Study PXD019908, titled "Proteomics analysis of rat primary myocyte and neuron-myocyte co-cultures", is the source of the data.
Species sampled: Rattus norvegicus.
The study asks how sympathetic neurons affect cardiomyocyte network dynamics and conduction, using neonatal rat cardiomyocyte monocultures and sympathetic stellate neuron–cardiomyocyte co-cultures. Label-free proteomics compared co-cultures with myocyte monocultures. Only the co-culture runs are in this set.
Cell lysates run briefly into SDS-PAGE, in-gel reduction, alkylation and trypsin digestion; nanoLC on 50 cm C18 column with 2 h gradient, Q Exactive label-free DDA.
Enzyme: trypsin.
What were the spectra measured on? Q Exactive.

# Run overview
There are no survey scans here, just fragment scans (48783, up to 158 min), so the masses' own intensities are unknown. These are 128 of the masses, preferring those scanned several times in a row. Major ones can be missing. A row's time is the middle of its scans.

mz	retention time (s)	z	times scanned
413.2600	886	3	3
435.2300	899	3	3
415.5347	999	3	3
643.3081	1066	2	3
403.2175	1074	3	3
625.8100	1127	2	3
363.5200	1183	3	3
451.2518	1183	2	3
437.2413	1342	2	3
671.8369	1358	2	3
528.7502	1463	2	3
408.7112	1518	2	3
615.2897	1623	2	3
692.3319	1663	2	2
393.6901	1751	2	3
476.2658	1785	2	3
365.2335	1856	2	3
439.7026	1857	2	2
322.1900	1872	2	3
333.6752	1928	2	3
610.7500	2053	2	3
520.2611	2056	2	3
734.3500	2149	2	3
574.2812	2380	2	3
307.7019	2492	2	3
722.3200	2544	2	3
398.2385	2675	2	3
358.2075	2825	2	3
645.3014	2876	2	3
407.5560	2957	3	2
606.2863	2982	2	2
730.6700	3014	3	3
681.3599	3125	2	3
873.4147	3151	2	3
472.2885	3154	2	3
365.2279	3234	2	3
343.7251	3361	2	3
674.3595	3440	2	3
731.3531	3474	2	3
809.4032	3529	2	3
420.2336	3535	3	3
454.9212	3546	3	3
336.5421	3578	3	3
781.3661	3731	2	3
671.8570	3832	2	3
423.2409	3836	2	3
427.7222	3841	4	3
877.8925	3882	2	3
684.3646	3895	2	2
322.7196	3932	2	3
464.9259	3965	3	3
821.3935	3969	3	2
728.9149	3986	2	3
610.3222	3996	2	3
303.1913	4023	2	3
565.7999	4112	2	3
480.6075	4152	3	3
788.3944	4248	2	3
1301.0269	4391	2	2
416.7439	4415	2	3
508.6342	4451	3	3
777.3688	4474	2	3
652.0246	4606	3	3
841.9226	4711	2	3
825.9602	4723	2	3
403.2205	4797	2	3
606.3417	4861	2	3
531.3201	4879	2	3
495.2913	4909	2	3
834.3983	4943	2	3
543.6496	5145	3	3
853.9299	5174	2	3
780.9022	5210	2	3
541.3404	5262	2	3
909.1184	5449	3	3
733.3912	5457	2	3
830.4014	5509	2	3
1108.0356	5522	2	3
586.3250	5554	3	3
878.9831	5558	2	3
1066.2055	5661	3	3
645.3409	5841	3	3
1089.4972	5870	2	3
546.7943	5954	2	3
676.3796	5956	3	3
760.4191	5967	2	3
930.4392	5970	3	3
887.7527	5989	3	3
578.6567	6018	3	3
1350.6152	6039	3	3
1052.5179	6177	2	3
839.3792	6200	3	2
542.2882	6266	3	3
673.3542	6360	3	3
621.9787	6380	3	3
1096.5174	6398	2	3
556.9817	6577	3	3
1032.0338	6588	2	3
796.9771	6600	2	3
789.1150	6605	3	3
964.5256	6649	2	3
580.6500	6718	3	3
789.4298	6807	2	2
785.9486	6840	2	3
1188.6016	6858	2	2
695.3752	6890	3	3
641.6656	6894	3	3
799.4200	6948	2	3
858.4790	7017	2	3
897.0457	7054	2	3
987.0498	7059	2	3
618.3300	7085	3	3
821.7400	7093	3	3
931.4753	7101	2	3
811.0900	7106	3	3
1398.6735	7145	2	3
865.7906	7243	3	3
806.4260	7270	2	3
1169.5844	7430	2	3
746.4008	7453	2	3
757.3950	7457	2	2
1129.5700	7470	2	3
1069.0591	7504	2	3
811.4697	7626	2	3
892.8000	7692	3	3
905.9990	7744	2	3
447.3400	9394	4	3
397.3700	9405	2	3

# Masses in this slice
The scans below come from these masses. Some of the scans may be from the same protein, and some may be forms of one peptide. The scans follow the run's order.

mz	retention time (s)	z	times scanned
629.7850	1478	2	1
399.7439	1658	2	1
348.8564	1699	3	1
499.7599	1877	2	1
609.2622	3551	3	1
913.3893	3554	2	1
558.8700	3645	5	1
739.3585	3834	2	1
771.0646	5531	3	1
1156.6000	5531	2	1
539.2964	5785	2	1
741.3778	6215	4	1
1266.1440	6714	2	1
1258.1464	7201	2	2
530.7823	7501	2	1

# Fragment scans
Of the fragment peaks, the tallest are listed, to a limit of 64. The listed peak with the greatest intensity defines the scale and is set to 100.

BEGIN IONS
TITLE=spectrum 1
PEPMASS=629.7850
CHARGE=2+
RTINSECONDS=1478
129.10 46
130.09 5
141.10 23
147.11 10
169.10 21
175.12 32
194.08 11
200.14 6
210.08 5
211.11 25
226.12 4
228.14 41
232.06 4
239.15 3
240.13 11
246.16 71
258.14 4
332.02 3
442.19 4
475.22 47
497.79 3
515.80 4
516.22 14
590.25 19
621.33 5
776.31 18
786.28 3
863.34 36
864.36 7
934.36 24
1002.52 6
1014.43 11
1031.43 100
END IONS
Ranking:
#1 VQPASGEN[Deamidated]GGDAR | secure, 99%
Annotated peaks: 175.12 is y1, 246.16 is y2, 475.22 is y5, 590.25 is y6, 776.31 is y8, 863.34 is y9, 1031.43 is y11, 516.22 is y11²⁺, 228.14 is b2, 1014.43 is y11-NH3, 211.11 is b2-NH3, 200.14 is a2, 141.10 is internal PA-CO, 169.10 is internal PA, 226.12 is internal QP, 442.19 is internal PASGE

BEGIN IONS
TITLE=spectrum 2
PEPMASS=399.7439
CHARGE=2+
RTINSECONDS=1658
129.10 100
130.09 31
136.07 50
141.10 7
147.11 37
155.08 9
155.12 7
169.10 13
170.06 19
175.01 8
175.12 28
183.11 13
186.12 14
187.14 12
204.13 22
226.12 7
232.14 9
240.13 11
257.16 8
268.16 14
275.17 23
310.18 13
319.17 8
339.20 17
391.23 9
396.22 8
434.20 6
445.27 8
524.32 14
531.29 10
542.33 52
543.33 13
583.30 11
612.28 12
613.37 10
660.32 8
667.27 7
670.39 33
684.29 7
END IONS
Ranking:
#1 KGAPGLAGK | secure, 99%
Annotated peaks: 147.11 is y1, 204.13 is y2, 275.17 is y3, 445.27 is y5, 542.33 is y6, 613.37 is y7, 670.39 is y8, 186.12 is b2, 257.16 is b3, 524.32 is b6, 129.10 is y1-H2O, 130.09 is y1-NH3, 169.10 is b2-NH3, 240.13 is b3-NH3, 391.23 is p-NH3²⁺, 155.08 is internal PG, 226.12 is internal GAP, 268.16 is internal PGL, 339.20 is internal APGL

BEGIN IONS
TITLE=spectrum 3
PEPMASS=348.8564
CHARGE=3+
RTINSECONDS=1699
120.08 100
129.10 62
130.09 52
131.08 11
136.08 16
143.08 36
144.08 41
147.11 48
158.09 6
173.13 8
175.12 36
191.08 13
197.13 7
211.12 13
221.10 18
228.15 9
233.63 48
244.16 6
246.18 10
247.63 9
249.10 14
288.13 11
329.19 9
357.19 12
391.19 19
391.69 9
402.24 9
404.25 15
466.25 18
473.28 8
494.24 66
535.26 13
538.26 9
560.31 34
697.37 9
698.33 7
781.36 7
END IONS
Ranking:
#1 AREHFGTVK | secure, 99%
Annotated peaks: 147.11 is y1, 246.18 is y2, 404.25 is y4, 228.15 is b2, 357.19 is b3, 494.24 is b4, 247.63 is b4²⁺, 698.33 is b6, 129.10 is y1-H2O, 130.09 is y1-NH3, 211.12 is b2-NH3, 781.36 is b7-H2O, 391.19 is b7-H2O²⁺, 329.19 is a3, 466.25 is a4, 120.08 is imm F

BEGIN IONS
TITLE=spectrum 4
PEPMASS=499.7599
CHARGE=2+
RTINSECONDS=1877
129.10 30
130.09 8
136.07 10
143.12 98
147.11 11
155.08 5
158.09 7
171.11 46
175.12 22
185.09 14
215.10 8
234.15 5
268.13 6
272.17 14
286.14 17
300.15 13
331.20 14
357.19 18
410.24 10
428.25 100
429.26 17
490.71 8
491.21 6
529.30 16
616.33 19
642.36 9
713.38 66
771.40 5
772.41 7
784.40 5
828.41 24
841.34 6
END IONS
Ranking:
#1 AVDPSTPPSK | secure, 99%
Annotated peaks: 147.11 is y1, 234.15 is y2, 331.20 is y3, 428.25 is y4, 529.30 is y5, 616.33 is y6, 713.38 is y7, 357.19 is y7²⁺, 828.41 is y8, 171.11 is b2, 286.14 is b3, 129.10 is y1-H2O, 130.09 is y1-NH3, 410.24 is y4-H2O, 300.15 is y6-NH3²⁺, 268.13 is b3-H2O, 143.12 is a2, 185.09 is internal PS, 215.10 is internal VD

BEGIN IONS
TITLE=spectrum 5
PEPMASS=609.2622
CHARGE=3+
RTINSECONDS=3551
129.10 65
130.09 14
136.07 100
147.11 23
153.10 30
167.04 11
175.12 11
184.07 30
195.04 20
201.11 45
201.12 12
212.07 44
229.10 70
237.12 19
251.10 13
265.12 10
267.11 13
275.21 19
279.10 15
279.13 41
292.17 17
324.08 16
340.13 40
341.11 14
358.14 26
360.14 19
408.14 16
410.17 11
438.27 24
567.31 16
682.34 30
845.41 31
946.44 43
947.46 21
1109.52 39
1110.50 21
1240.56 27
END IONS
Ranking:
#1 NNEPMMYTYDEYKK | secure, 99%
Annotated peaks: 147.11 is y1, 275.21 is y2, 438.27 is y3, 567.31 is y4, 682.34 is y5, 845.41 is y6, 946.44 is y7, 1109.52 is y8, 1240.56 is y9, 229.10 is b2, 358.14 is b3, 129.10 is y1-H2O, 130.09 is y1-NH3, 212.07 is b2-NH3, 341.11 is b3-NH3, 251.10 is internal YD-CO, 279.10 is internal YD, 292.17 is internal YK, 360.14 is internal PMM, 408.14 is internal YDE, 136.07 is imm Y

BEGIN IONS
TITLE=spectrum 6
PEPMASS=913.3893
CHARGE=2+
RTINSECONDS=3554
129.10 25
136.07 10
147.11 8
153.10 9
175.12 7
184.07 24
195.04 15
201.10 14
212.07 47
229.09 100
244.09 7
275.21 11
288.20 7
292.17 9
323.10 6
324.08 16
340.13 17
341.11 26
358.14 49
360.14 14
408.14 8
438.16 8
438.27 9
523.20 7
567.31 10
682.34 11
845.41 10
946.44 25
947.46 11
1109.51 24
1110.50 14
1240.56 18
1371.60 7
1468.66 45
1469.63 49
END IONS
The same neutral mass as scan 5, at another charge and at about the same time. Shared peaks include scan 5's y2, y3, y4, y5, y6, y7, y8 and y9.
Ranking:
#1 NNEPMMYTYDEYKK | secure, 99%
Annotated peaks: 147.11 is y1, 275.21 is y2, 438.27 is y3, 567.31 is y4, 682.34 is y5, 845.41 is y6, 946.44 is y7, 1109.51 is y8, 1240.56 is y9, 1371.60 is y10, 1468.66 is y11, 229.09 is b2, 358.14 is b3, 129.10 is y1-H2O, 212.07 is b2-NH3, 341.11 is b3-NH3, 438.16 is b4-NH3, 244.09 is internal NE, 292.17 is internal YK, 408.14 is internal YDE, 523.20 is internal PMMY, 136.07 is imm Y

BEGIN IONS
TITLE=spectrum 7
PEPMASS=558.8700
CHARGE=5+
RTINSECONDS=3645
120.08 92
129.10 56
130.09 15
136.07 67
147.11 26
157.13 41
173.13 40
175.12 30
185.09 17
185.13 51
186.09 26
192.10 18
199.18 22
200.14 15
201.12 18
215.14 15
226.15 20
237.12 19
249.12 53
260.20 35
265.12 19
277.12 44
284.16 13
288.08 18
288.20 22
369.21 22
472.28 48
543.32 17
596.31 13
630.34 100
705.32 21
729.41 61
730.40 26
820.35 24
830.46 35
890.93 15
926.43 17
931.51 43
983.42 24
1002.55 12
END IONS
Ranking:
#1 FEYTVANLAGGPKPHSHYDTEYHR via the M+1 peak | probable, 85%
Annotated peaks: 175.12 is y1, 705.32 is y5, 820.35 is y6, 983.42 is y7, 890.93 is y15²⁺, 926.43 is y16²⁺, 277.12 is b2, 249.12 is a2, 186.09 is internal AGG, 120.08 is imm F, 136.07 is imm Y

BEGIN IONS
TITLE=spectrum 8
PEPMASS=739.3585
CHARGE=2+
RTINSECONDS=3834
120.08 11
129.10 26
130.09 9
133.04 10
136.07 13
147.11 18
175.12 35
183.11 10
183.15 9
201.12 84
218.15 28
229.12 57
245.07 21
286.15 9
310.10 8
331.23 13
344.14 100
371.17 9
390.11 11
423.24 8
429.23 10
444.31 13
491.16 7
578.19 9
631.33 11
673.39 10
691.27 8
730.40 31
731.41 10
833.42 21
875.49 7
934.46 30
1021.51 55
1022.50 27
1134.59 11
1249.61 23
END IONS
Ranking:
#1 VEDLSTC[Carbamidomethyl]NDLIAK | secure, 99%
Annotated peaks: 147.11 is y1, 218.15 is y2, 331.23 is y3, 444.31 is y4, 673.39 is y6, 833.42 is y7, 934.46 is y8, 1021.51 is y9, 1134.59 is y10, 1249.61 is y11, 229.12 is b2, 344.14 is b3, 129.10 is y1-H2O, 130.09 is y1-NH3, 201.12 is a2, 245.07 is internal ED, 390.11 is internal C[Carbamidomethyl]ND, 133.04 is imm C(cam)

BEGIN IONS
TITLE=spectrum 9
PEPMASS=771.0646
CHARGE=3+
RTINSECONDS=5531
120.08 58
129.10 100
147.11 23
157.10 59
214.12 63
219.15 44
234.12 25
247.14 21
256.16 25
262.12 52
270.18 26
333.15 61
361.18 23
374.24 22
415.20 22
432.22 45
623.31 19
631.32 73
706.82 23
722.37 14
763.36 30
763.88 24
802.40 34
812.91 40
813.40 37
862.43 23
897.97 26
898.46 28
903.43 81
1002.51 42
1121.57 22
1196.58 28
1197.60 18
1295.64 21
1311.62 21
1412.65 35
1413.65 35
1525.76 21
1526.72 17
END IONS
Ranking:
#1 GVVNFAVVITDGHVTGNPC[Carbamidomethyl]GGIK | secure, 99%
Annotated peaks: 147.11 is y1, 374.24 is y4, 631.32 is y6, 802.40 is y8, 903.43 is y9, 1002.51 is y10, 1196.58 is y12, 1311.62 is y13, 1412.65 is y14, 706.82 is y14²⁺, 1525.76 is y15, 763.36 is y15²⁺, 812.91 is y16²⁺, 862.43 is y17²⁺, 897.97 is y18²⁺, 157.10 is b2, 256.16 is b3, 1121.57 is y11-H2O, 129.10 is a2, 214.12 is internal VN, 234.12 is internal NF-CO, 262.12 is internal NF, 270.18 is internal AVV, 333.15 is internal NFA, 432.22 is internal VNFA, 120.08 is imm F, 1413.65 is y14 iso1

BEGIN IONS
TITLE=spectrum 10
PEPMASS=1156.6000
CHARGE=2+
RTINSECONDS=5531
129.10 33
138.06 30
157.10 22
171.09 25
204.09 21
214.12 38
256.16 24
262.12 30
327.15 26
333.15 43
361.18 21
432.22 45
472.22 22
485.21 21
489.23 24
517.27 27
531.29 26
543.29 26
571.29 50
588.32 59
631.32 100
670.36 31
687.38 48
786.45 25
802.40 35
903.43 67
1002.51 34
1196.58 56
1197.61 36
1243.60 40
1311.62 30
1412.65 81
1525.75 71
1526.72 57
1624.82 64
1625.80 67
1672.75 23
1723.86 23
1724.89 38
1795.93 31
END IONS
Ranking:
#1 GVVNFAVVITDGHVTGNPC[Carbamidomethyl]GGIK via the M+1 peak | secure, 99%
Annotated peaks: 631.32 is y6, 802.40 is y8, 903.43 is y9, 1002.51 is y10, 1196.58 is y12, 1311.62 is y13, 1412.65 is y14, 1525.75 is y15, 1624.82 is y16, 1723.86 is y17, 157.10 is b2, 256.16 is b3, 517.27 is b5, 588.32 is b6, 687.38 is b7, 786.45 is b8, 571.29 is b6-NH3, 670.36 is b7-NH3, 129.10 is a2, 214.12 is internal VN, 262.12 is internal NF, 333.15 is internal NFA, 361.18 is internal VNF, 432.22 is internal VNFA, 485.21 is internal PC[Carbamidomethyl]GGI

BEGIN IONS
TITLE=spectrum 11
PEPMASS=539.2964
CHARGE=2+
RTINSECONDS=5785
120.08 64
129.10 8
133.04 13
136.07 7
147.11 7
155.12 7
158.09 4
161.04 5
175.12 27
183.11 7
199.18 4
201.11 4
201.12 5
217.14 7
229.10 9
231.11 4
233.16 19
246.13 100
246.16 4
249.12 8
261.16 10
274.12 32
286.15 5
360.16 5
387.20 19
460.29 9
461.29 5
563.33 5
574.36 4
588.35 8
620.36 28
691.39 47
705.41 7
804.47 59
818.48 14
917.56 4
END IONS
Ranking:
#1 C[Carbamidomethyl]LLAGLFQR | secure, 99%
Annotated peaks: 175.12 is y1, 563.33 is y4, 620.36 is y5, 691.39 is y6, 804.47 is y7, 917.56 is y8, 274.12 is b2, 387.20 is b3, 158.09 is y1-NH3, 286.15 is y2-NH3, 133.04 is a1, 246.13 is a2, 233.16 is internal LF-CO, 261.16 is internal LF, 120.08 is imm F

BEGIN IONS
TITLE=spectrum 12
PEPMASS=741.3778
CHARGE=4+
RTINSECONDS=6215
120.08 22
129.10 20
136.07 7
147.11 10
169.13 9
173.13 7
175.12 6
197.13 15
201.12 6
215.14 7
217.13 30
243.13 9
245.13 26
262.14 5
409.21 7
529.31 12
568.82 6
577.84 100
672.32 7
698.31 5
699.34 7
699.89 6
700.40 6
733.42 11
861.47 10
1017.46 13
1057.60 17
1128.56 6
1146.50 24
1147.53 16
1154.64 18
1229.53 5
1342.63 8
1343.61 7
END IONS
Ranking:
#1 GGPYEMPAFTAELTVPFPPVGAPVKFDK | probable, 90%
Annotated peaks: 147.11 is y1, 262.14 is y2, 409.21 is y3, 733.42 is y6, 861.47 is y8, 1057.60 is y10, 529.31 is y10²⁺, 1154.64 is y11, 577.84 is y11²⁺, 699.89 is y13²⁺, 129.10 is y1-H2O, 568.82 is y11-H2O²⁺, 169.13 is internal VP-CO, 173.13 is internal TV-CO, 197.13 is internal VP, 201.12 is internal TV, 215.14 is internal LT, 217.13 is internal PF-CO, 243.13 is internal EL, 245.13 is internal PF, 120.08 is imm F, 136.07 is imm Y

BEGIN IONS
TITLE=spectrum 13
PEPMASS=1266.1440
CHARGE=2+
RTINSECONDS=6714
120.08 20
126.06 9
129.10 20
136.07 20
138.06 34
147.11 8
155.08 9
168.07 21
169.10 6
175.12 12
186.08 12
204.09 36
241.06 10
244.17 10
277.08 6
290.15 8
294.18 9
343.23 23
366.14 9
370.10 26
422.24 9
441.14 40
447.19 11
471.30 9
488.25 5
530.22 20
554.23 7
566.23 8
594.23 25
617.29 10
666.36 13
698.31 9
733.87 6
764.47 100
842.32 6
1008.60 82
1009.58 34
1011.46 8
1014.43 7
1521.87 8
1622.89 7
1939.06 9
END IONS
Ranking:
#1 GPYEM[Oxidation]PAFTAELTVPFPPVGAPVK | probable, 90%
Annotated peaks: 147.11 is y1, 343.23 is y3, 471.30 is y5, 764.47 is y8, 1008.60 is y10, 1521.87 is y15, 1622.89 is y16, 155.08 is b2, 447.19 is b4, 594.23 is b5, 129.10 is y1-H2O, 530.22 is b5-CH4SO, 698.31 is b7-CH4SO, 290.15 is a3, 169.10 is internal PA, 277.08 is internal EM[Oxidation], 294.18 is internal PPV, 422.24 is internal PPVGA, 488.25 is internal PAFTA, 617.29 is internal PAFTAE, 120.08 is imm F, 136.07 is imm Y

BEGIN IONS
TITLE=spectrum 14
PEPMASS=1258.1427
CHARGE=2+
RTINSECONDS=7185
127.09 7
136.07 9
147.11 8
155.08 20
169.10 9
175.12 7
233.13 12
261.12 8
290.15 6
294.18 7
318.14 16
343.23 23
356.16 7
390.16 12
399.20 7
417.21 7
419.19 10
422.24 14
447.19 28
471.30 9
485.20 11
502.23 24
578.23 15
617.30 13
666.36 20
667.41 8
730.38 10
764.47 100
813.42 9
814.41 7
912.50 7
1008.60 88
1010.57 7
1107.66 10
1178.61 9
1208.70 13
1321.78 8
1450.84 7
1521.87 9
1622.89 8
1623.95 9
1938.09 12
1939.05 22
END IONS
Compared with scan 13, the neutral mass is about 16.00 Da lighter. The peaks in common include scan 13's b4, y1, y3, y5, y8, y10, y15 and y16. Moved by the same mass: that scan's b5 to 578.23.
Ranking:
#1 GPYEMPAFTAELTVPFPPVGAPVK | secure, 99%
Annotated peaks: 147.11 is y1, 343.23 is y3, 471.30 is y5, 667.41 is y7, 764.47 is y8, 1008.60 is y10, 1107.66 is y11, 1208.70 is y12, 1321.78 is y13, 1450.84 is y14, 1521.87 is y15, 1622.89 is y16, 1938.09 is y19, 155.08 is b2, 318.14 is b3, 447.19 is b4, 578.23 is b5, 912.50 is y18-NH3²⁺, 127.09 is a2, 290.15 is a3, 419.19 is a4, 169.10 is internal PA, 233.13 is internal PY-CO, 261.12 is internal PY, 294.18 is internal PPV, 390.16 is internal PYE, 417.21 is internal PAFT, 422.24 is internal PPVGA, 617.30 is internal PAFTAE, 136.07 is imm Y

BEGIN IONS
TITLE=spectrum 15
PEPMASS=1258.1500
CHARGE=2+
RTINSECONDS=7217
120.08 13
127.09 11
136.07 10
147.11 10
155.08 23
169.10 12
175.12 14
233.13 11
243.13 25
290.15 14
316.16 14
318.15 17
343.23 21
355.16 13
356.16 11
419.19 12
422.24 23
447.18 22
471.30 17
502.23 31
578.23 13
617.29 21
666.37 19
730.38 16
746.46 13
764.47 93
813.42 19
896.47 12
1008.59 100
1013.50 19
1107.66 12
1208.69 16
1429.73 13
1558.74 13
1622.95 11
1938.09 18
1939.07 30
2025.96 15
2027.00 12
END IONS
Same precursor as scan 14. Recurring here: that scan's y1, y3, y5, y8, y10, y11, y12 and y19.
Ranking:
#1 GPYEMPAFTAELTVPFPPVGAPVK | probable, 90%
Annotated peaks: 147.11 is y1, 343.23 is y3, 471.30 is y5, 764.47 is y8, 1008.59 is y10, 1107.66 is y11, 1208.69 is y12, 1938.09 is y19, 155.08 is b2, 318.15 is b3, 447.18 is b4, 578.23 is b5, 2027.00 is b19-H2O, 127.09 is a2, 290.15 is a3, 419.19 is a4, 169.10 is internal PA, 243.13 is internal EL, 316.16 is internal PAF, 422.24 is internal PPVGA, 120.08 is imm F, 136.07 is imm Y

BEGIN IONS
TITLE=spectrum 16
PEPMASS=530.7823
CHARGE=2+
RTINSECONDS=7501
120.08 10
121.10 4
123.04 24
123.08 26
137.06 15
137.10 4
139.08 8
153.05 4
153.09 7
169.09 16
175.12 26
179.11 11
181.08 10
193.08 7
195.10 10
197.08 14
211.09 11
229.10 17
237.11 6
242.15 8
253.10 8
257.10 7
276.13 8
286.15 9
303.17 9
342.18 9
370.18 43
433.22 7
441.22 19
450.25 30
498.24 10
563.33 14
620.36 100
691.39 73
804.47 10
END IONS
Compared with scan 11, this peptide measures about 17.03 Da lighter. The peaks in common include scan 11's y1, y4, y5, y6 and y7. Shifted by that mass: scan 11's b2 to 257.10, b3 to 370.18.
Ranking:
#1 C[Pyro-carbamidomethyl]LLAGLFQR | favoured, 75%
Annotated peaks: 175.12 is y1, 303.17 is y2, 450.25 is y3, 563.33 is y4, 620.36 is y5, 691.39 is y6, 804.47 is y7, 257.10 is b2, 370.18 is b3, 441.22 is b4, 498.24 is b5, 286.15 is y2-NH3, 433.22 is y3-NH3, 229.10 is a2, 342.18 is a3, 242.15 is internal LAG, 276.13 is internal FQ, 120.08 is imm F

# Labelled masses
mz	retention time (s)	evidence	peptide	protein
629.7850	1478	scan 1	VQPASGEN[Deamidated]GGDAR	Osbp
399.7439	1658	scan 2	KGAPGLAGK	Col6a2
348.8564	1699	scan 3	AREHFGTVK	Tsn
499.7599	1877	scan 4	AVDPSTPPSK	Acp6
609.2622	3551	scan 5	NNEPMMYTYDEYKK	Col8a1
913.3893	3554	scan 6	NNEPMMYTYDEYKK	Col8a1
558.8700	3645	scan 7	FEYTVANLAGGPKPHSHYDTEYHR via the M+1 peak	Acp6
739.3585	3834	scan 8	VEDLSTC[Carbamidomethyl]NDLIAK	Osbp
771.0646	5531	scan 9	GVVNFAVVITDGHVTGNPC[Carbamidomethyl]GGIK	Col6a2
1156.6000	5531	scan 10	GVVNFAVVITDGHVTGNPC[Carbamidomethyl]GGIK via the M+1 peak	Col6a2
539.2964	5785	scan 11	C[Carbamidomethyl]LLAGLFQR	Acp6
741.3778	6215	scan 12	GGPYEMPAFTAELTVPFPPVGAPVKFDK	Col8a1
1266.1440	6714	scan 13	GPYEM[Oxidation]PAFTAELTVPFPPVGAPVK	Col8a1
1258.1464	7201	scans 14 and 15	GPYEMPAFTAELTVPFPPVGAPVK	Col8a1
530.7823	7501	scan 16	C[Pyro-carbamidomethyl]LLAGLFQR (uncertain)	Acp6, if the peptide is right

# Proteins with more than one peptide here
- Scans 1 and 8: 2 peptides of Oxysterol-binding protein (Osbp, D4A9D8). These scans cover residues 216-228 and 653-665 of its 805 residues.
- Scans 2, 9 and 10: 2 peptides of Collagen alpha-2(VI) chain (Col6a2, A6JKC0). These scans cover residues 160-182 and 326-334 of its 1027 residues.
- Scans 4, 7 and 11: 3 peptides of Lysophosphatidic acid phosphatase type 6 (Acp6, F6Q1U6). These scans cover residues 77-100, 163-171 and 302-311 of its 413 residues. Scan 16 may belong here too.
- Scans 5, 6, 12, 13, 14 and 15: 3 peptides of Collagen type VIII alpha 1 chain (Col8a1, A0A8I6AA24). These scans cover residues 609-636 and 680-693 of its 743 residues.